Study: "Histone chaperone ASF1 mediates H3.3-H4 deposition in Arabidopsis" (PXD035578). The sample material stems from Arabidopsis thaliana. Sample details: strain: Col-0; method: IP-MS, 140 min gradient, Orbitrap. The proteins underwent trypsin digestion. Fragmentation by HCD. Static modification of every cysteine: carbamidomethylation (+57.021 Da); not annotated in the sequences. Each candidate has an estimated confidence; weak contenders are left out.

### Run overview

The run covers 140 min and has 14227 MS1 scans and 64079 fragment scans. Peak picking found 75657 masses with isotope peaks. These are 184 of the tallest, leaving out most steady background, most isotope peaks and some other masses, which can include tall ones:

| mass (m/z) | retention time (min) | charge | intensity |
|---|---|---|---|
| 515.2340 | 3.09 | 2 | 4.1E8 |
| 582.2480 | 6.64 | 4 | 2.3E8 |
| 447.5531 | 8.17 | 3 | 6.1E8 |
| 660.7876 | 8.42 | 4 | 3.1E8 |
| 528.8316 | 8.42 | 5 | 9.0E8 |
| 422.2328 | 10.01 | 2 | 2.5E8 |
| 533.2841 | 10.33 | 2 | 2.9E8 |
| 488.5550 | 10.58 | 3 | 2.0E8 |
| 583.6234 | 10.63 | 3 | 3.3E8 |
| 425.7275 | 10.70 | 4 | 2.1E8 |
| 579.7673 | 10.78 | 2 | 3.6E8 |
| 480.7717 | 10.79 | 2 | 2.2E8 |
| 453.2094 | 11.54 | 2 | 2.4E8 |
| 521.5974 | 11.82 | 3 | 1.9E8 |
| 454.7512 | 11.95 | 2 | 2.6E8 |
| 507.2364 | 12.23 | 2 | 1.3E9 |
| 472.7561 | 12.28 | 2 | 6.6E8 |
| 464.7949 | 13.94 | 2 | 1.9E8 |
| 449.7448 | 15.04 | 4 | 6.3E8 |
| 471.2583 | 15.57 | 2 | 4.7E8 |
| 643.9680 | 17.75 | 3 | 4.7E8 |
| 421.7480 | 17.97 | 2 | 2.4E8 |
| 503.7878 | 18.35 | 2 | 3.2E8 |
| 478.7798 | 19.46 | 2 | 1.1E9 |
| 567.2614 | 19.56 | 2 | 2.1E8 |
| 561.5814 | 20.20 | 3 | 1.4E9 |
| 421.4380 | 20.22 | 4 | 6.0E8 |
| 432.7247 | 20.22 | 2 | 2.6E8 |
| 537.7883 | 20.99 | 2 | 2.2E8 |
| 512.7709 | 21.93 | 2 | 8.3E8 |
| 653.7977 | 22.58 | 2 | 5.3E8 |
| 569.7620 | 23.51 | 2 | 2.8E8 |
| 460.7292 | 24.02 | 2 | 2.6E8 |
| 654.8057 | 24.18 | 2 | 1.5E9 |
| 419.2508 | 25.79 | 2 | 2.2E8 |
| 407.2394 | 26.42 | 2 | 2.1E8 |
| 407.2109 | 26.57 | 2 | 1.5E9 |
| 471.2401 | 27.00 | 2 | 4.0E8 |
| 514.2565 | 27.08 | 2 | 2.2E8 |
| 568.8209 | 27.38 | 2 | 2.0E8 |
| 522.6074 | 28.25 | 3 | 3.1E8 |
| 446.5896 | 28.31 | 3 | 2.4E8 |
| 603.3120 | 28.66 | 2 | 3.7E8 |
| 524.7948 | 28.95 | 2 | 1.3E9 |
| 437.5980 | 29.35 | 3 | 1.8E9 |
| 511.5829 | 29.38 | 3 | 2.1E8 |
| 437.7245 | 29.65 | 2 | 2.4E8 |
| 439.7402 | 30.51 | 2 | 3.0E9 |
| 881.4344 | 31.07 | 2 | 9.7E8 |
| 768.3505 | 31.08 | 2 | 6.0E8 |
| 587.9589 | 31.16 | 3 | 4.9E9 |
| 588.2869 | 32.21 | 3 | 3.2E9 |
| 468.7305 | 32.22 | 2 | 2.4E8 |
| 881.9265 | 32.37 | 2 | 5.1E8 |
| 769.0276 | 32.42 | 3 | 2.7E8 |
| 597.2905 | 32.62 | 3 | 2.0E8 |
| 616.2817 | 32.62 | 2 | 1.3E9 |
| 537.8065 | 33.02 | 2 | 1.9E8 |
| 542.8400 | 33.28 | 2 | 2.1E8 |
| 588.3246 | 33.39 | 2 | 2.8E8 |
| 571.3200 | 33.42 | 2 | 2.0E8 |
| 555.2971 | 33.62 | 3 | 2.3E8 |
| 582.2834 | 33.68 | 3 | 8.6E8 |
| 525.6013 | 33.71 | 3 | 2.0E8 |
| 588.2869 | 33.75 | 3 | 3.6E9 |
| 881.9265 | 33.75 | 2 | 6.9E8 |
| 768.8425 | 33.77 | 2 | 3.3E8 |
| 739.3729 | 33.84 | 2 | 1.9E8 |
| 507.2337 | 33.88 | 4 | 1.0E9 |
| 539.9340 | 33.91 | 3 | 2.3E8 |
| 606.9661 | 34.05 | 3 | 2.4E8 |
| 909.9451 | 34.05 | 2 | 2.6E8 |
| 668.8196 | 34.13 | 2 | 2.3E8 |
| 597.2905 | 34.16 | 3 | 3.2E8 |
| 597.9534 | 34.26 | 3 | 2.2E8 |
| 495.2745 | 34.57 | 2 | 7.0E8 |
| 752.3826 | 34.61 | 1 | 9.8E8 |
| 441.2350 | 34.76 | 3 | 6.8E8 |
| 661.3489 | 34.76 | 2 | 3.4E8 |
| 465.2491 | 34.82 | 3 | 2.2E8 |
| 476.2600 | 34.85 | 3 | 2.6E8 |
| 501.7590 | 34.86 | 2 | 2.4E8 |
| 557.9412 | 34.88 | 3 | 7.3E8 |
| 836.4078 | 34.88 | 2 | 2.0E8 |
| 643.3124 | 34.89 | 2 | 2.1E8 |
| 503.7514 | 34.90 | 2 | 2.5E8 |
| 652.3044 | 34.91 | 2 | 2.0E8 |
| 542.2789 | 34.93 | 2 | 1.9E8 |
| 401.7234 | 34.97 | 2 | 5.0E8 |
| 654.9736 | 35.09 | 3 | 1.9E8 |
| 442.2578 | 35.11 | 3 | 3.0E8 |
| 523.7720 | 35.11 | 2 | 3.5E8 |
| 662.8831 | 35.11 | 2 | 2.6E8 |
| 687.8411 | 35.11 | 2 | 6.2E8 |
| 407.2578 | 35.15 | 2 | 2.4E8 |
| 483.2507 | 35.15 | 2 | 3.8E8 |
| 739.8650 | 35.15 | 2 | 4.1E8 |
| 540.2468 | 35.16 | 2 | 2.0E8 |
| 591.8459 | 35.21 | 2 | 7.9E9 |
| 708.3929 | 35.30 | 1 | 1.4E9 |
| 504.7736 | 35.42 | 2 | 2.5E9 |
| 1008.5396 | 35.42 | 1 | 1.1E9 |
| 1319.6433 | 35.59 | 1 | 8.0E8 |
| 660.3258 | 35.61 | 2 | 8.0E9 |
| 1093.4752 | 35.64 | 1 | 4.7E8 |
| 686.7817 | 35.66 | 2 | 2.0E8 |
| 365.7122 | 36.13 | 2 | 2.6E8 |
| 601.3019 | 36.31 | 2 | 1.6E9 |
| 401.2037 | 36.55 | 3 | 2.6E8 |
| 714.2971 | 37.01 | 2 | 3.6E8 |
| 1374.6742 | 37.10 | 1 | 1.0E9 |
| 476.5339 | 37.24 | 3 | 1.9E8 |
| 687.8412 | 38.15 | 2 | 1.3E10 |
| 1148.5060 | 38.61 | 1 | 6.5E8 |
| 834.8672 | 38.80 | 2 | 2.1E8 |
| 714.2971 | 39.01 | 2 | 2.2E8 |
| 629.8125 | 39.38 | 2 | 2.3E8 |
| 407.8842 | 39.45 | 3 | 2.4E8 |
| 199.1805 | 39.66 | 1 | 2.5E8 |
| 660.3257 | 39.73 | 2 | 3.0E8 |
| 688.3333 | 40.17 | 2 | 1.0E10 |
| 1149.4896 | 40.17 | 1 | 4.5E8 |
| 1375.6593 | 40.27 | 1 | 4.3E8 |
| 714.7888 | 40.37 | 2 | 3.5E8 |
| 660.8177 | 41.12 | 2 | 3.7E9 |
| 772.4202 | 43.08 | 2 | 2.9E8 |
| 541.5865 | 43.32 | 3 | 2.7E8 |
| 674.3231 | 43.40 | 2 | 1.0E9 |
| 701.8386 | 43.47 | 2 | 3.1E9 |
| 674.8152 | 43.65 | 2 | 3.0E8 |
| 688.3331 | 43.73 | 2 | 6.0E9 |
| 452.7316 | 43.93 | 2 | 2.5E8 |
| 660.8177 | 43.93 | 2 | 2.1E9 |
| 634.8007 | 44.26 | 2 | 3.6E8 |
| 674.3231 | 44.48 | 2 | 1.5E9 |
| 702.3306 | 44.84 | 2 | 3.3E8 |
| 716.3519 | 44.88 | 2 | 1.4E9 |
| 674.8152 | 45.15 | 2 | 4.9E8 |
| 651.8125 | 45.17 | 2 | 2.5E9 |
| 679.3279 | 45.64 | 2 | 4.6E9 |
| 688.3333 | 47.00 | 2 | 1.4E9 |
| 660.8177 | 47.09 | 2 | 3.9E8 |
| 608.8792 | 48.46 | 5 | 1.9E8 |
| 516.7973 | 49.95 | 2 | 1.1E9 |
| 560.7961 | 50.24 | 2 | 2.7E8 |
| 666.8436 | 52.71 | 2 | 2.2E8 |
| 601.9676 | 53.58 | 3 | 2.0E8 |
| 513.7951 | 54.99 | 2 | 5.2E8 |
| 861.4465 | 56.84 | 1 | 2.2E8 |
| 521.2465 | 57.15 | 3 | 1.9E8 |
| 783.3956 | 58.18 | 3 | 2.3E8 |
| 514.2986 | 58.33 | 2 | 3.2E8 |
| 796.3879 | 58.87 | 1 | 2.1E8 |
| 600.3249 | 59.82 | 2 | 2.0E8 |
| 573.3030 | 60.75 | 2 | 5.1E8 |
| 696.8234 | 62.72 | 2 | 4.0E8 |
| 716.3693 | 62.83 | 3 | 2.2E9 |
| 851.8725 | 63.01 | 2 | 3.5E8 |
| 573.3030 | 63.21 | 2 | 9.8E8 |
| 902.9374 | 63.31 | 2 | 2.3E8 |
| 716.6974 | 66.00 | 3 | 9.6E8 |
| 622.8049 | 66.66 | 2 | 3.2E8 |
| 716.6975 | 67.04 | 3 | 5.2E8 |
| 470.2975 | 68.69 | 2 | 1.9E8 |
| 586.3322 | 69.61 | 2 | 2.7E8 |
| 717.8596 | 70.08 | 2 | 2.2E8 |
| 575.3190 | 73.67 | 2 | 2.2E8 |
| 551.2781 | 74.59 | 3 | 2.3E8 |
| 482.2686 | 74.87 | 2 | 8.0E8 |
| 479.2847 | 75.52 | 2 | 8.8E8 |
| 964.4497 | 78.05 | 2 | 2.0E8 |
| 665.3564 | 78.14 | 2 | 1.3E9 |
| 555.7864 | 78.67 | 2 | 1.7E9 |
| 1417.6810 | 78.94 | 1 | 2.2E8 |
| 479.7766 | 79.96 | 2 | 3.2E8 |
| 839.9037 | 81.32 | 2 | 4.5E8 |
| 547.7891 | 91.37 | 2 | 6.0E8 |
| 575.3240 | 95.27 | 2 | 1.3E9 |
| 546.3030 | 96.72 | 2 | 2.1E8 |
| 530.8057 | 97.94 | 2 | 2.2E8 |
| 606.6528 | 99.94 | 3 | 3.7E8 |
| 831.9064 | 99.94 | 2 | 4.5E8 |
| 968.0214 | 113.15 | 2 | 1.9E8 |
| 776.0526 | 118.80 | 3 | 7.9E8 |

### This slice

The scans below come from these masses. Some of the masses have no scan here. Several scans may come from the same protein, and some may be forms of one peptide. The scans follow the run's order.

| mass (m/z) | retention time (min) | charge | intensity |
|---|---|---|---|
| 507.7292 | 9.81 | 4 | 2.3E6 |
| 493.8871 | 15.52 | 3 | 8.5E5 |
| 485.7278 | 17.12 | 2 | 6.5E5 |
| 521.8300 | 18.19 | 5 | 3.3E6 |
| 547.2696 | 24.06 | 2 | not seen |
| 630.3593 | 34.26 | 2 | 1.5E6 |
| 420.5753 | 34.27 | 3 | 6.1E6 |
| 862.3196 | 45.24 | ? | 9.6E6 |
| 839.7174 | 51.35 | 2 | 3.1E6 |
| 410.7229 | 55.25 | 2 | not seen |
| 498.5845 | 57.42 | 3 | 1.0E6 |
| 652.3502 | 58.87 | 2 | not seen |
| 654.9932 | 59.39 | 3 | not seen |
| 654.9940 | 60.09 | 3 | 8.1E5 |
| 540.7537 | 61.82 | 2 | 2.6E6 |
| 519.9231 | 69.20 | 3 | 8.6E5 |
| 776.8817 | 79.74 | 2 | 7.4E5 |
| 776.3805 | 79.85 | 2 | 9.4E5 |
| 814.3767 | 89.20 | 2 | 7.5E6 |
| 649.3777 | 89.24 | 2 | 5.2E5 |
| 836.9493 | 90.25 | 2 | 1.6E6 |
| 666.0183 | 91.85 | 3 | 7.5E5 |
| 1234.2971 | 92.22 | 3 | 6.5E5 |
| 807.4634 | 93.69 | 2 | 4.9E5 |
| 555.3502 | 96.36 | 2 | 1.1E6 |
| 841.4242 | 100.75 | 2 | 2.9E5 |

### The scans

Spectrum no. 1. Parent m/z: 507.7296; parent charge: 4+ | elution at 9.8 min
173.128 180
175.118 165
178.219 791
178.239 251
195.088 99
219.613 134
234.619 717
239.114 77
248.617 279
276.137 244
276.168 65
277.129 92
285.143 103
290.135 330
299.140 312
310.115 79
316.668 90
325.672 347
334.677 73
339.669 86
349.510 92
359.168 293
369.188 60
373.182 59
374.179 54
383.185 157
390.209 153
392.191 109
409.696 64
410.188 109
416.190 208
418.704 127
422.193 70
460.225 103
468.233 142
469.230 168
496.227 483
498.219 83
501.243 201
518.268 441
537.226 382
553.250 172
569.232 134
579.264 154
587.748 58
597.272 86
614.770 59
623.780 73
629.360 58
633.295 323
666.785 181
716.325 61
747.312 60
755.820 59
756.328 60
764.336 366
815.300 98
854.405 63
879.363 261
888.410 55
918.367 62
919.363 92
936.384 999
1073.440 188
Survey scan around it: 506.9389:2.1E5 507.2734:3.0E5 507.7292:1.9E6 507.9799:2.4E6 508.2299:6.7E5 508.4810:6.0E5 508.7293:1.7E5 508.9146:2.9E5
Peptide: SRDHTVSATHGDMDQNTR
Confidence: 0.99
Competing matches: none close
Explained peaks: 175.118 is y1+; 276.168 is y2+; 390.209 is y3+; 518.268 is y4+; 633.295 is y5+; 764.336 is y6+; 879.363 is y7+; 936.384 is y8+; 1073.440 is y9+; 537.226 is y9++; 587.748 is y10++; 666.785 is y12++; 716.325 is y13++; 359.168 is b3+; 496.227 is b4+; 248.617 is b4++; 597.272 is b5+; 299.140 is b5++; 392.191 is b7++; 854.405 is b8+; 422.193 is b12+++; 755.820 is b14++; 373.182 is y3-NH3+; 501.243 is y4-NH3+; 747.312 is y6-NH3+; 918.367 is y8-H2O+; 919.363 is y8-NH3+; 579.264 is b5-H2O+; 290.135 is b5-H2O++; 339.669 is b6-H2O++; 383.185 is b7-H2O++; 418.704 is b8-H2O++; 469.230 is b9-H2O++; 623.780 is b12-H2O++; 468.233 is a4+; 195.088 is HG internal; 239.114 is HT internal; 310.115 is HGD internal; 756.328 is b14++ isotope

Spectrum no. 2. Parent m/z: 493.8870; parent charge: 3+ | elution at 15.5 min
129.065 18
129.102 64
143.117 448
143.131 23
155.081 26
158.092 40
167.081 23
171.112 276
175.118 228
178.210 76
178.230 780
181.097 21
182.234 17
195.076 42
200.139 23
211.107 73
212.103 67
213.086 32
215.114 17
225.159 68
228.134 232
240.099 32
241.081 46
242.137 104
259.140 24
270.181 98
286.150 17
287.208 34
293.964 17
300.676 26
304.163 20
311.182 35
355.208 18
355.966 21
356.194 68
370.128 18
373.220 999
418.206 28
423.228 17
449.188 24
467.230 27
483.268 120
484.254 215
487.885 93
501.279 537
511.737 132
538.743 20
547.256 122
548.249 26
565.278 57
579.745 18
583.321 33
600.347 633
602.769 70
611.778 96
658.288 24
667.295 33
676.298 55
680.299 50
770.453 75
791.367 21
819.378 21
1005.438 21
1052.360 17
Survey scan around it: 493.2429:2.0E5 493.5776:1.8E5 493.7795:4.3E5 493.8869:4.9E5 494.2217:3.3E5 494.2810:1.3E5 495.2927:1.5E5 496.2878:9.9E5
Peptide: QEEAGERDFNER
Confidence: 0.99
Competing matches: none close
Explained peaks: 175.118 is y1+; 304.163 is y2+; 418.206 is y3+; 565.278 is y4+; 680.299 is y5+; 511.737 is y8++; 547.256 is y9++; 611.778 is y10++; 676.298 is y11++; 158.092 is y1-NH3+; 286.150 is y2-H2O+; 548.249 is y4-NH3+; 819.378 is y6-NH3+; 1005.438 is y8-NH3+; 538.743 is y9-NH3++; 602.769 is y10-H2O++; 667.295 is y11-H2O++; 240.099 is b2-H2O+; 241.081 is b2-NH3+; 370.128 is b3-NH3+; 449.188 is b8-H2O++; 579.745 is b10-H2O++; 487.885 is prec-H2O+++

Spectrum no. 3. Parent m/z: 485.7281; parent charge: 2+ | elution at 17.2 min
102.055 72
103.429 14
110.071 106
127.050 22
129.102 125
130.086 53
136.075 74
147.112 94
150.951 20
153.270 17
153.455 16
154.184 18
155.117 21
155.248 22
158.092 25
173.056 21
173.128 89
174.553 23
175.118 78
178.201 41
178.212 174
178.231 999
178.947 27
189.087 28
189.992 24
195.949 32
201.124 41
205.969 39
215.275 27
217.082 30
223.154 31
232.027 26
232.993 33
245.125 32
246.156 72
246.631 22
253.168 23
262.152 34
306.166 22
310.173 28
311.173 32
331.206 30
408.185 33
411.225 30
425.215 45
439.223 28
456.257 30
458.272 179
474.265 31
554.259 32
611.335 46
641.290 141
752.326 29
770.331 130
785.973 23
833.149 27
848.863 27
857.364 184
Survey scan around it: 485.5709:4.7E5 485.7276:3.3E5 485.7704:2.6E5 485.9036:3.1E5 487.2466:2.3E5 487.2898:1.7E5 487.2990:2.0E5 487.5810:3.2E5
Peptide: LSESEYSR
Confidence: 0.99
Competing matches: none close
Explained peaks: 175.118 is y1+; 262.152 is y2+; 425.215 is y3+; 554.259 is y4+; 641.290 is y5+; 770.331 is y6+; 857.364 is y7+; 201.124 is b2+; 158.092 is y1-NH3+; 245.125 is y2-NH3+; 408.185 is y3-NH3+; 752.326 is y6-H2O+; 173.128 is a2+; 102.055 is immonium E; 136.075 is immonium Y

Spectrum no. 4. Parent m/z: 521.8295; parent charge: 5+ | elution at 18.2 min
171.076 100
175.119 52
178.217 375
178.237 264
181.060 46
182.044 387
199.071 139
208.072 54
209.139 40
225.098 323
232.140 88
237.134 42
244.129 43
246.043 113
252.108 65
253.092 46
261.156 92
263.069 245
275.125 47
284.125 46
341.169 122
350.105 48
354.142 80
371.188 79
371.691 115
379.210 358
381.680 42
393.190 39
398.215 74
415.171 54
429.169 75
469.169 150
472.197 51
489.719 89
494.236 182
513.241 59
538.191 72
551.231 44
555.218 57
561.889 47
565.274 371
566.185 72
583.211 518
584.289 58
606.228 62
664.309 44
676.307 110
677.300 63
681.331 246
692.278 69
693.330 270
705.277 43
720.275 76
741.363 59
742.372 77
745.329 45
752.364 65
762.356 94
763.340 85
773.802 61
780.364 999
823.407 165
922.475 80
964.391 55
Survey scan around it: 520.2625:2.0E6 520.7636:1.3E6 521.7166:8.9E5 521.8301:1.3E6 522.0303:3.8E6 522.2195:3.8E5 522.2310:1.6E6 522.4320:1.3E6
Peptide: SHEDNPFGGHTDDHHVAAPADHNK
Confidence: 0.99
Competing matches: none close
Explained peaks: 261.156 is y2+; 398.215 is y3+; 513.241 is y4+; 681.331 is y6+; 341.169 is y6++; 752.364 is y7+; 823.407 is y8+; 922.475 is y9+; 225.098 is b2+; 354.142 is b3+; 469.169 is b4+; 583.211 is b5+; 705.277 is b13++; 773.802 is b14++; 561.889 is b15+++; 244.129 is y2-NH3+; 664.309 is y6-NH3+; 566.185 is b5-NH3+; 555.218 is a5+; 252.108 is GGH internal; 284.125 is PAD internal; 379.210 is HVAA internal

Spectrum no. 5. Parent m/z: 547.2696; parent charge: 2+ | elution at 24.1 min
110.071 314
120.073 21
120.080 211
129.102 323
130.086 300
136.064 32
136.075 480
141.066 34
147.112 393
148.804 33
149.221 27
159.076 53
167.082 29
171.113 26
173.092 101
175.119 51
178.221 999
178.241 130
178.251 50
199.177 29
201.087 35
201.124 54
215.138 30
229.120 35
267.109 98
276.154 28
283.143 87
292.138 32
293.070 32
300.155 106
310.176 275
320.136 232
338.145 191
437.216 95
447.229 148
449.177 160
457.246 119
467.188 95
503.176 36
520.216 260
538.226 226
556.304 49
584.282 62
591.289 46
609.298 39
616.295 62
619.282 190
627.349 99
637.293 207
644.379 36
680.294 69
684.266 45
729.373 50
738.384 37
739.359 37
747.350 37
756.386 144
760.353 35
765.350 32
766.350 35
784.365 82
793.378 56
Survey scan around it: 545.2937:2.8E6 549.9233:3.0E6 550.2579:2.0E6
Peptide: EAHEAVFYK
Confidence: 0.99
Competing matches: none close
Explained peaks: 147.112 is y1+; 310.176 is y2+; 457.246 is y3+; 627.349 is y5+; 756.386 is y6+; 447.229 is y7++; 201.087 is b2+; 338.145 is b3+; 467.188 is b4+; 538.226 is b5+; 637.293 is b6+; 784.365 is b7+; 129.102 is y1-H2O+; 130.086 is y1-NH3+; 738.384 is y6-H2O+; 739.359 is y6-NH3+; 320.136 is b3-H2O+; 449.177 is b4-H2O+; 520.216 is b5-H2O+; 619.282 is b6-H2O+; 766.350 is b7-H2O+; 173.092 is a2+; 609.298 is a6+; 171.113 is AV internal; 267.109 is HE internal; 300.155 is EAV internal; 437.216 is HEAV internal; 110.071 is immonium H; 120.080 is immonium F; 136.075 is immonium Y

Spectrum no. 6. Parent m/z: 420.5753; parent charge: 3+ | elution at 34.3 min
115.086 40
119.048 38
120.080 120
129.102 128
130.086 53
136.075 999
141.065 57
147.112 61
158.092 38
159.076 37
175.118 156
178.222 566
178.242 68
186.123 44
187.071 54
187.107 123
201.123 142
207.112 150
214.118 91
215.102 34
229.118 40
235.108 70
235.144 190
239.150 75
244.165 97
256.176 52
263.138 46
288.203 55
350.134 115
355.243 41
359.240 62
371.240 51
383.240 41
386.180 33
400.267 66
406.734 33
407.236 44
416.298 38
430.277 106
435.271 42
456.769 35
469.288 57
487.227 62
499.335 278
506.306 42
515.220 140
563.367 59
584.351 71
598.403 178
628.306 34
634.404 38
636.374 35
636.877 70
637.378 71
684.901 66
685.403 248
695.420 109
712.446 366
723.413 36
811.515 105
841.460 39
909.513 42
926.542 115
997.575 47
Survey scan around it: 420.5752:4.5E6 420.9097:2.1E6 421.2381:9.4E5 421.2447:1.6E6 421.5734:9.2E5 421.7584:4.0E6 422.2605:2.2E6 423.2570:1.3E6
Peptide: VYADVNVVRPK
Confidence: 0.99
Competing matches: none close
Explained peaks: 147.112 is y1+; 244.165 is y2+; 400.267 is y3+; 499.335 is y4+; 598.403 is y5+; 712.446 is y6+; 811.515 is y7+; 926.542 is y8+; 997.575 is y9+; 263.138 is b2+; 129.102 is y1-H2O+; 130.086 is y1-NH3+; 383.240 is y3-NH3+; 695.420 is y6-NH3+; 909.513 is y8-NH3+; 235.144 is a2+; 159.076 is AD-CO internal; 186.123 is VN-CO internal; 187.071 is AD internal; 187.107 is DV-CO internal; 207.112 is YA-CO internal; 214.118 is VN internal; 215.102 is DV internal; 235.108 is YA internal; 256.176 is VR internal; 350.134 is YAD internal; 355.243 is VVR internal; 469.288 is NVVR internal; 136.075 is immonium Y

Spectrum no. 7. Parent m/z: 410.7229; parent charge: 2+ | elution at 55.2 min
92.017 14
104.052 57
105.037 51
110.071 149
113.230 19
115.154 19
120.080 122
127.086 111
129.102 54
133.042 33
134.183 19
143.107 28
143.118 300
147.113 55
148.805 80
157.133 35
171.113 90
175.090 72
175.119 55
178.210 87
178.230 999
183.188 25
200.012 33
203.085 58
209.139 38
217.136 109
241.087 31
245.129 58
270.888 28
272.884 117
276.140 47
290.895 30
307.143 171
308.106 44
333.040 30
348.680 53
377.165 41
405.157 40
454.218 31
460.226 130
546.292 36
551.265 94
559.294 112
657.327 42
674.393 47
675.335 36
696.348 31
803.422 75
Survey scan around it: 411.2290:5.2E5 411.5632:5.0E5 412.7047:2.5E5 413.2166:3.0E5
Peptide: GIVPFCK
Confidence: 0.80
Competing matches: none close
Explained peaks: 147.113 is y1+; 307.143 is y2+; 551.265 is y4+; 171.113 is b2+; 129.102 is y1-H2O+; 143.118 is a2+; 405.157 is PFC internal; 120.080 is immonium F; 133.042 is immonium C(cam)

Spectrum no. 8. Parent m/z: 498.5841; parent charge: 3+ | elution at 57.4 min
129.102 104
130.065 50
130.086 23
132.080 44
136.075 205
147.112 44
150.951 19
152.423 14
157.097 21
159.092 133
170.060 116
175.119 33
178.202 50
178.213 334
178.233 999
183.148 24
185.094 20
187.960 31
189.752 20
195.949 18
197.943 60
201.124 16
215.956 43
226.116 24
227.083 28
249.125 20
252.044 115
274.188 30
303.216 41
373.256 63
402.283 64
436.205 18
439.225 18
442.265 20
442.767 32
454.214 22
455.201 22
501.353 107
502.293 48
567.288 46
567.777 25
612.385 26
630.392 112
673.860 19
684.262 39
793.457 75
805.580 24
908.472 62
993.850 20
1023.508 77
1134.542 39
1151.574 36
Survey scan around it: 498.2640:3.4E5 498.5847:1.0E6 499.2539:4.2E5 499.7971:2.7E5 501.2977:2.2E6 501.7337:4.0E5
Peptide: WGVQDDYEVVRK
Confidence: 0.99
Competing matches: none close
Explained peaks: 147.112 is y1+; 303.216 is y2+; 402.283 is y3+; 501.353 is y4+; 630.392 is y5+; 793.457 is y6+; 908.472 is y7+; 1023.508 is y8+; 1151.574 is y9+; 129.102 is y1-H2O+; 130.086 is y1-NH3+; 612.385 is y5-H2O+; 1134.542 is y9-NH3+; 567.288 is y9-H2O++; 567.777 is y9-NH3++; 454.214 is b4-NH3+; 684.262 is b6-NH3+; 136.075 is immonium Y; 159.092 is immonium W

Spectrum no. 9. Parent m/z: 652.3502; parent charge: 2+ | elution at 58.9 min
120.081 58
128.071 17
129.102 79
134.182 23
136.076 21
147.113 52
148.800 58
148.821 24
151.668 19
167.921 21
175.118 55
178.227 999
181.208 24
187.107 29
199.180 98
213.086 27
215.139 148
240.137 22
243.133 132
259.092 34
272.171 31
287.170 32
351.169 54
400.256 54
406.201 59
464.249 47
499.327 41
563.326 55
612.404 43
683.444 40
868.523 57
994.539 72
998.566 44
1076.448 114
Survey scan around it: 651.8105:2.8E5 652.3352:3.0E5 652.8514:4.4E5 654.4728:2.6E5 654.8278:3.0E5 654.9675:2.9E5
Peptide: LEEANALVIGM(ox)K
Confidence: 0.90
Competing matches: none close
Explained peaks: 147.113 is y1+; 351.169 is y3+; 464.249 is y4+; 563.326 is y5+; 243.133 is b2+; 129.102 is y1-H2O+; 287.170 is y3-CH4SO+; 400.256 is y4-CH4SO+; 499.327 is y5-CH4SO+; 612.404 is y6-CH4SO+; 683.444 is y7-CH4SO+; 868.523 is y9-CH4SO+; 215.139 is a2+

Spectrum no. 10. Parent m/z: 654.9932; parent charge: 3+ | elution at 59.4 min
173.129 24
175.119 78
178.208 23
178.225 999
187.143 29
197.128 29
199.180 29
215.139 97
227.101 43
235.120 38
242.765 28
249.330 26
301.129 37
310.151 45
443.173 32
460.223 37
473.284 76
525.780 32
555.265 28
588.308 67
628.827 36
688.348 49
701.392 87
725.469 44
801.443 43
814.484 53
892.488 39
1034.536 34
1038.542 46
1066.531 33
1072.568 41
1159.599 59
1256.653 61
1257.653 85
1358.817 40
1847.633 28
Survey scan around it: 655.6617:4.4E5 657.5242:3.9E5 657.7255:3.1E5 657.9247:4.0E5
Peptide: TAHYPHPSEEILDANIR
Confidence: 0.99
Competing matches: none close
Explained peaks: 175.119 is y1+; 473.284 is y4+; 588.308 is y5+; 701.392 is y6+; 814.484 is y7+; 1072.568 is y9+; 1159.599 is y10+; 1256.653 is y11+; 628.827 is y11++; 310.151 is b3+; 688.348 is b12++; 1257.653 is y11+ isotope

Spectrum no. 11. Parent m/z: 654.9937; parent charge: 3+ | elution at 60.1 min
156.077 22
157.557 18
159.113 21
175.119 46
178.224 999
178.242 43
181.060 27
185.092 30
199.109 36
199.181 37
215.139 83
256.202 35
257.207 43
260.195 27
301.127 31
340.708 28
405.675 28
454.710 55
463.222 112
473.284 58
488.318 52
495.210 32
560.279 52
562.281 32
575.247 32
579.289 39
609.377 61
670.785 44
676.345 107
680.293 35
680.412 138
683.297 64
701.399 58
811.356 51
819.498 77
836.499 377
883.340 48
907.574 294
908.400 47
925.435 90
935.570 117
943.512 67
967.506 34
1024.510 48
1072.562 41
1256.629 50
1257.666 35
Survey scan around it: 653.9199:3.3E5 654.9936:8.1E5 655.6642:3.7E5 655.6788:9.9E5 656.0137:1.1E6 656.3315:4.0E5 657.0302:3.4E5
The same precursor as scan 10. The peaks in common include scan 10's y1+, y4+, y6+, y9+ and y11+.
Peptide: TAHYPHPSEEILDANIR
Confidence: 0.90
Competing matches: none close
Explained peaks: 175.119 is y1+; 473.284 is y4+; 701.399 is y6+; 943.512 is y8+; 1072.562 is y9+; 1256.629 is y11+; 575.247 is b10++

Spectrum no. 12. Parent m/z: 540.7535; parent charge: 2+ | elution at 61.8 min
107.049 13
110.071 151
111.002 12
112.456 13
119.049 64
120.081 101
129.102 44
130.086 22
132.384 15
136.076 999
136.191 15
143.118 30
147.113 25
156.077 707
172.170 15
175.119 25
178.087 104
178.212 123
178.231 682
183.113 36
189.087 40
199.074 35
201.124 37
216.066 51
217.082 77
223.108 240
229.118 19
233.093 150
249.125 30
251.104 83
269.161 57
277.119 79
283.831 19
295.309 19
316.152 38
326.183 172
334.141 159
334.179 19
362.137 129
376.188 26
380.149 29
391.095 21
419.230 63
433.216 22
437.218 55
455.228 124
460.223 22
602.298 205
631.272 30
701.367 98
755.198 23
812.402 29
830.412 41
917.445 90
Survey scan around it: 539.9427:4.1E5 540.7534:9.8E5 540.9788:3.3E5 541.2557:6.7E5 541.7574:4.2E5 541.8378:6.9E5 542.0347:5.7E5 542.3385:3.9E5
Peptide: YSEVFEGIH
Confidence: 0.99
Competing matches: none close
Explained peaks: 156.077 is y1+; 269.161 is y2+; 326.183 is y3+; 455.228 is y4+; 602.298 is y5+; 701.367 is y6+; 830.412 is y7+; 917.445 is y8+; 251.104 is b2+; 380.149 is b3+; 437.218 is y4-H2O+; 812.402 is y7-H2O+; 233.093 is b2-H2O+; 362.137 is b3-H2O+; 223.108 is a2+; 189.087 is SE-CO internal; 199.074 is SE-H2O internal; 201.124 is EV-CO internal; 217.082 is SE internal; 229.118 is EV internal; 249.125 is FE-CO internal; 277.119 is FE internal; 316.152 is SEV internal; 334.141 is FEG internal; 376.188 is EVF internal; 110.071 is immonium H; 120.081 is immonium F; 136.076 is immonium Y

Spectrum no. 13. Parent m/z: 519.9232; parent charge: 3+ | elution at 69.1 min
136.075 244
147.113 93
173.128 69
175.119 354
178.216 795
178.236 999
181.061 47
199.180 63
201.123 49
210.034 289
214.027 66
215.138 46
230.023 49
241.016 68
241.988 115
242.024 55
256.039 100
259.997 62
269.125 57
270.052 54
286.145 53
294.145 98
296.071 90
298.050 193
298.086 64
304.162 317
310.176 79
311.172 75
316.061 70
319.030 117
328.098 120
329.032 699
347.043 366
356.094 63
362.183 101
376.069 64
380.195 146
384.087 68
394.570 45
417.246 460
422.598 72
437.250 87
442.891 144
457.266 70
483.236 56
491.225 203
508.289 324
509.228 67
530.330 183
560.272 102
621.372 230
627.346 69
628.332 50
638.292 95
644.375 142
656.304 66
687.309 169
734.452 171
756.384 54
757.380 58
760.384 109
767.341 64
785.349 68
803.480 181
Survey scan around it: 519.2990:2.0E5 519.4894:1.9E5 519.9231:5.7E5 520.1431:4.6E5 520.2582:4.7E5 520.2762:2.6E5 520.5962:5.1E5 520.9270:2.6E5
Peptide: ELHEFEENLIER
Confidence: 0.99
Competing matches: none close
Explained peaks: 175.119 is y1+; 304.162 is y2+; 417.246 is y3+; 530.330 is y4+; 644.375 is y5+; 380.195 is b3+; 656.304 is b5+; 785.349 is b6+; 627.346 is y5-NH3+; 756.384 is y6-NH3+; 362.183 is b3-H2O+; 491.225 is b4-H2O+; 638.292 is b5-H2O+; 767.341 is b6-H2O+; 215.138 is a2+

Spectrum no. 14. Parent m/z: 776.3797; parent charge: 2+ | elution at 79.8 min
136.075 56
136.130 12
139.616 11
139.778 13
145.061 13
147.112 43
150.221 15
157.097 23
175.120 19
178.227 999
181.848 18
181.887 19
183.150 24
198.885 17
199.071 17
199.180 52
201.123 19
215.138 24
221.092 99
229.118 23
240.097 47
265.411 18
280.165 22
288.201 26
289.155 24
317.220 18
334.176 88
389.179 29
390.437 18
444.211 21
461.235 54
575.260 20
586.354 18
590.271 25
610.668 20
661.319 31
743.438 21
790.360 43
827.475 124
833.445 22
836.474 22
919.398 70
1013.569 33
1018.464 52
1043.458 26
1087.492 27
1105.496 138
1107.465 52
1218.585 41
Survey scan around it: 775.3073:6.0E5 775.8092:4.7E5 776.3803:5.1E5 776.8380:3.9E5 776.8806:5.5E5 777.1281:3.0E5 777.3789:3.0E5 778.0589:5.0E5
Peptide: YGLLSVEEAEQDAK
Confidence: 0.99
Competing matches: none close
Explained peaks: 147.112 is y1+; 461.235 is y4+; 590.271 is y5+; 661.319 is y6+; 790.360 is y7+; 919.398 is y8+; 1018.464 is y9+; 1105.496 is y10+; 1218.585 is y11+; 221.092 is b2+; 334.176 is b3+; 201.123 is y2-NH3+; 444.211 is y4-NH3+; 1087.492 is y10-H2O+; 136.075 is immonium Y

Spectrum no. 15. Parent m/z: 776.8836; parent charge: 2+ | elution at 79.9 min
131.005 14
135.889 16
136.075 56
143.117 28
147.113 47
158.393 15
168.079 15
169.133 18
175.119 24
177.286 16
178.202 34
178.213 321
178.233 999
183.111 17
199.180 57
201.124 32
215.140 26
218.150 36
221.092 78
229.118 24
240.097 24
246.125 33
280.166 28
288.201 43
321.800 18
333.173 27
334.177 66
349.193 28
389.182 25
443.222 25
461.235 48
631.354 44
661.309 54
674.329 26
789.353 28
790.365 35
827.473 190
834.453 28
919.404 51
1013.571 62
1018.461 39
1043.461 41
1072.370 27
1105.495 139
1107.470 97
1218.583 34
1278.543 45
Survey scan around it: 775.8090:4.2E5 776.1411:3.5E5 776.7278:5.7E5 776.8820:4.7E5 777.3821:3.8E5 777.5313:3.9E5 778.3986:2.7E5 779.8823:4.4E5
Peptide: YGLLSVEEAEQDAK as its M+1 isotope
Confidence: 0.99
Competing matches: none close
Explained peaks: 147.113 is y1+; 218.150 is y2+; 333.173 is y3+; 461.235 is y4+; 661.309 is y6+; 790.365 is y7+; 919.404 is y8+; 1018.461 is y9+; 1105.495 is y10+; 1218.583 is y11+; 221.092 is b2+; 334.177 is b3+; 201.124 is y2-NH3+; 443.222 is y4-H2O+; 136.075 is immonium Y

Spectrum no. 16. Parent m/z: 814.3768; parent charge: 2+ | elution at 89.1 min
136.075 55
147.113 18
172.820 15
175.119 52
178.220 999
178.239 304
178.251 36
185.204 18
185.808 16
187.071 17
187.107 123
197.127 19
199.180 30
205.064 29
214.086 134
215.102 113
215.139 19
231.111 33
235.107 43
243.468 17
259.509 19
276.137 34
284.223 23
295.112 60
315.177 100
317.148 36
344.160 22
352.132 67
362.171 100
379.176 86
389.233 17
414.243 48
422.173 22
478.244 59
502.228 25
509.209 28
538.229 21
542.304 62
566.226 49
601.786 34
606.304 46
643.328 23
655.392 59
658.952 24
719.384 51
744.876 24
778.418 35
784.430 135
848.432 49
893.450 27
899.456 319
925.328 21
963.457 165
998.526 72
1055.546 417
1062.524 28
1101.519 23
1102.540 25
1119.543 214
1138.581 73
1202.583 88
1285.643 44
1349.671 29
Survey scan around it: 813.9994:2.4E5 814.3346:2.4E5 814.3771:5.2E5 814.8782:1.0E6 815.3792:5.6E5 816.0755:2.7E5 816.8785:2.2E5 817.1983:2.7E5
Peptide: not identified

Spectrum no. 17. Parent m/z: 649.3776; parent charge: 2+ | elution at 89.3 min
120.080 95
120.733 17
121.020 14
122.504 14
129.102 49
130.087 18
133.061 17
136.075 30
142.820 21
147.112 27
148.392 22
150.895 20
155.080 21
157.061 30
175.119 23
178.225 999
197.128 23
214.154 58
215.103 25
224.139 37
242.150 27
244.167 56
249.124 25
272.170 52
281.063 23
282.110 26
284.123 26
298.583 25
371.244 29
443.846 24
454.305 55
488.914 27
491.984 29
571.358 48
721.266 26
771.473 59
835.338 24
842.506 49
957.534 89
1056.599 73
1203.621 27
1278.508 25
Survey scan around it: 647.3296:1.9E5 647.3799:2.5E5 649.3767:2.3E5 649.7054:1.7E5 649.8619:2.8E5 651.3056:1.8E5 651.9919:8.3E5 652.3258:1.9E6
Peptide: QLVDASLSIVPR
Confidence: 0.99
Competing matches: none close
Explained peaks: 175.119 is y1+; 272.170 is y2+; 371.244 is y3+; 571.358 is y5+; 771.473 is y7+; 842.506 is y8+; 957.534 is y9+; 1056.599 is y10+; 242.150 is b2+; 224.139 is b2-H2O+; 214.154 is a2+

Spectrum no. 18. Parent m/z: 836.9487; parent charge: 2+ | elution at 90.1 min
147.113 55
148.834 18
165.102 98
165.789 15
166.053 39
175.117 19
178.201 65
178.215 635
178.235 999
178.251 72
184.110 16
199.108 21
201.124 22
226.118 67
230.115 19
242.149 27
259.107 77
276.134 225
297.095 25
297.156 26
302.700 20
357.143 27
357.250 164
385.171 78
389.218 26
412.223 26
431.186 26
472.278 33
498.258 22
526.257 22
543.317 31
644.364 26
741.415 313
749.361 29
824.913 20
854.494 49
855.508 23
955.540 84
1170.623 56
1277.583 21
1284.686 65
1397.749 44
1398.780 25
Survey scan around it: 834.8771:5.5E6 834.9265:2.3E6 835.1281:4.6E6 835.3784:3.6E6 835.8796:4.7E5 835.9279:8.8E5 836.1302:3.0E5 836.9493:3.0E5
Peptide: FQLNSQTLPTADPLK
Confidence: 0.99
Competing matches: none close
Explained peaks: 147.113 is y1+; 357.250 is y3+; 472.278 is y4+; 543.317 is y5+; 644.364 is y6+; 741.415 is y7+; 854.494 is y8+; 955.540 is y9+; 1170.623 is y11+; 1284.686 is y12+; 1397.749 is y13+; 276.134 is b2+; 389.218 is b3+; 259.107 is b2-NH3+; 385.171 is PTAD internal; 431.186 is NSQT internal

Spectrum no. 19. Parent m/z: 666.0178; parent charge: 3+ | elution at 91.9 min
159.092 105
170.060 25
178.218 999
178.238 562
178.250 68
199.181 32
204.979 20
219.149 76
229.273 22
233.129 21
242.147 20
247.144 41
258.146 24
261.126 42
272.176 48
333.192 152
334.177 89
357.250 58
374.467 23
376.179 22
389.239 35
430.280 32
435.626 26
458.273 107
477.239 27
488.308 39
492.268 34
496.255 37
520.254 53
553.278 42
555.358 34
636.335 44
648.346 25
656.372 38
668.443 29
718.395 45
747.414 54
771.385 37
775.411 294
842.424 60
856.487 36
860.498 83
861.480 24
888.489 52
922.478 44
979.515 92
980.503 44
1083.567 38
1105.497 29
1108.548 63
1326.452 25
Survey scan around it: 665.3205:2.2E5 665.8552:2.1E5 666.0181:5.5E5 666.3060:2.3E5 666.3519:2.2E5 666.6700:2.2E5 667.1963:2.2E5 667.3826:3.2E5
Peptide: RTSIPYGLEGGTEFVLEK
Confidence: 0.90
Competing matches: none close
Explained peaks: 389.239 is y3+; 488.308 is y4+; 922.478 is y8+; 979.515 is y9+; 1108.548 is y10+; 458.273 is b4+; 718.395 is b6+; 775.411 is b7+; 888.489 is b8+; 258.146 is y2-H2O+; 430.280 is a4+; 747.414 is a7+; 860.498 is a8+
Another precursor seems to contribute: FVLQADSPDPLK/2 at m/z 665.36, with 247.144 is b2+; 357.250 is y3+; 771.385 is y7+; 842.424 is y8+; 1083.567 is y10+

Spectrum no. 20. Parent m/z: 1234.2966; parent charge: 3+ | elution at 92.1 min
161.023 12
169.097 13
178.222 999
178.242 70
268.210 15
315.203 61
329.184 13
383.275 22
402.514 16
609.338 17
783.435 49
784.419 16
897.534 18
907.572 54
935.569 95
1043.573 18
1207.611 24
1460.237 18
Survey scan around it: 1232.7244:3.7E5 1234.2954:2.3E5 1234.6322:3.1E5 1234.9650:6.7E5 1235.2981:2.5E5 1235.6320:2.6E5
Peptide: none found

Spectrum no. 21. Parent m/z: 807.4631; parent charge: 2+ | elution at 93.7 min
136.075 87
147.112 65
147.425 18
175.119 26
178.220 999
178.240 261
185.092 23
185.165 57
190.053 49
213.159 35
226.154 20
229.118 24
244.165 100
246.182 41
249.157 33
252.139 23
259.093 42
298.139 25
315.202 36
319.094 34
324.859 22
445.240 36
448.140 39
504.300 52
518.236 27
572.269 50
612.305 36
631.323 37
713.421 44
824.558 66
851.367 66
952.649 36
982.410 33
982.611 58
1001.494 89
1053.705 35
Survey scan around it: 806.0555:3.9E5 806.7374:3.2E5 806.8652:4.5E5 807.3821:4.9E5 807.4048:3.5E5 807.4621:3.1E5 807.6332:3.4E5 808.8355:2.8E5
Peptide: (ac)-M(ox)EEITKPVLVGIVK
Confidence: 0.90
Competing matches: none close
Explained peaks: 147.112 is y1+; 246.182 is y2+; 824.558 is y8+; 952.649 is y9+; 1053.705 is y10+; 190.053 is b1+; 319.094 is b2+; 448.140 is b3+

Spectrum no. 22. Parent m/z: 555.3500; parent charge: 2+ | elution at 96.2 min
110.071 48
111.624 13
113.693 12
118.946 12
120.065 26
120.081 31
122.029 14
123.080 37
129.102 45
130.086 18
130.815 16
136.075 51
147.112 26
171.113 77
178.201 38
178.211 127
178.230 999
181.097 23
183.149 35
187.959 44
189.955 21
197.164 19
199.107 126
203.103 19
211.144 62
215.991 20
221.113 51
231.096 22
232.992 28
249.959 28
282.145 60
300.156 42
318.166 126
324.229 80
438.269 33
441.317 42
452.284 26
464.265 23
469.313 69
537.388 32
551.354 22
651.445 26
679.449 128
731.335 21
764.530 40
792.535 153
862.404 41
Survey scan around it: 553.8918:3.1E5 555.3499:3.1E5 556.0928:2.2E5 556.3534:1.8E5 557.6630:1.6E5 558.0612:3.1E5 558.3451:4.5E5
Peptide: KLNLPILPTT
Confidence: 0.99
Competing matches: none close
Explained peaks: 120.065 is y1+; 221.113 is y2+; 318.166 is y3+; 469.313 is b4+; 679.449 is b6+; 792.535 is b7+; 203.103 is y2-H2O+; 300.156 is y3-H2O+; 452.284 is b4-NH3+; 441.317 is a4+; 324.229 is LPI internal; 438.269 is LNLP internal

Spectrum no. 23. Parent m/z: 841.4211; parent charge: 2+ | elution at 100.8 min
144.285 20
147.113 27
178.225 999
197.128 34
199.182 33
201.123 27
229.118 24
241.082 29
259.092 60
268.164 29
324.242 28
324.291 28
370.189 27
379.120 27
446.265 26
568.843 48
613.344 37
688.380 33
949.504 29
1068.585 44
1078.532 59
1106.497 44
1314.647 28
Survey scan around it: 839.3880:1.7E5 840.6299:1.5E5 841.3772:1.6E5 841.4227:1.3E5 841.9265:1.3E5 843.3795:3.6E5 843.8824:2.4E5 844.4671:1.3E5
Peptide: unassigned

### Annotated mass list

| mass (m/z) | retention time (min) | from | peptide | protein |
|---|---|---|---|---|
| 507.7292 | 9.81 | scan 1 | SRDHTVSATHGDMDQNTR | EIF4A1 (or a close relative) |
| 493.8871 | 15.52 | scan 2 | QEEAGERDFNER | CRWN3 |
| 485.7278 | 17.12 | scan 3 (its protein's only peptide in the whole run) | LSESEYSR | RING-type E3 ubiquitin transferase (A0A7G2EW26) (rests on one peptide) |
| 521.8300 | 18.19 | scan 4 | SHEDNPFGGHTDDHHVAAPADHNK | SEOA |
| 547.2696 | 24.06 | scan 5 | EAHEAVFYK | CRWN3 |
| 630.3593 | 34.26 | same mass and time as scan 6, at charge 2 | VYADVNVVRPK | CKA4 |
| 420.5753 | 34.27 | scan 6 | VYADVNVVRPK | CKA4 |
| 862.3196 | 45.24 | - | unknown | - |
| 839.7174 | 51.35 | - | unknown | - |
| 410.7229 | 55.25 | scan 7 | GIVPFCK (uncertain) | EIF4A1 (or a close relative), if the peptide is right |
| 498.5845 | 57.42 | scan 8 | WGVQDDYEVVRK | CKA4 |
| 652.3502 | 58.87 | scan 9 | LEEANALVIGM(ox)K | CRWN3 |
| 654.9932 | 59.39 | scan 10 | TAHYPHPSEEILDANIR | SEOA |
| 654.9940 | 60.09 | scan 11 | TAHYPHPSEEILDANIR | SEOA |
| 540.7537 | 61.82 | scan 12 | YSEVFEGIH | CKA4 |
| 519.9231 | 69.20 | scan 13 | ELHEFEENLIER | CRWN3 |
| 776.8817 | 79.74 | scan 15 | YGLLSVEEAEQDAK as its M+1 isotope | RANGAP1 |
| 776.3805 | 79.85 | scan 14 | YGLLSVEEAEQDAK | RANGAP1 |
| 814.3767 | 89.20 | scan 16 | unknown | - |
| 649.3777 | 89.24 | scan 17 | QLVDASLSIVPR | TCP8 |
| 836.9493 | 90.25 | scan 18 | FQLNSQTLPTADPLK | SEOA |
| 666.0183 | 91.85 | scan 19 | RTSIPYGLEGGTEFVLEK | JAL35 |
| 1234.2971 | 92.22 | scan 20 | unknown | - |
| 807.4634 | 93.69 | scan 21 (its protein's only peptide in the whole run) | (ac)-M(ox)EEITKPVLVGIVK | hypothetical protein (A0A7G2DRZ1) (rests on one peptide) |
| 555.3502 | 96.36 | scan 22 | KLNLPILPTT | MS1 (or a close relative) |
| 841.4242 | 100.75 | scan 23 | unknown | - |

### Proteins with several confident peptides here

- Scans 2, 5, 9 and 13: 4 peptides of Protein CROWDED NUCLEI 3 (CRWN3, Q9CA42). These scans cover residues 166-177, 230-238, 333-344 and 617-628 of its 1085 residues.
- Scans 4, 10, 11 and 18: 3 peptides of Protein SIEVE ELEMENT OCCLUSION A (SEOA, Q93XX2). These scans cover residues 5-19, 46-69 and 85-101 of its 822 residues.
- Scans 6, 8 and 12: 3 peptides of Casein kinase II subunit alpha-4, chloroplastic (CKA4, O64816). These scans cover residues 104-114, 126-137 and 143-151 of its 432 residues.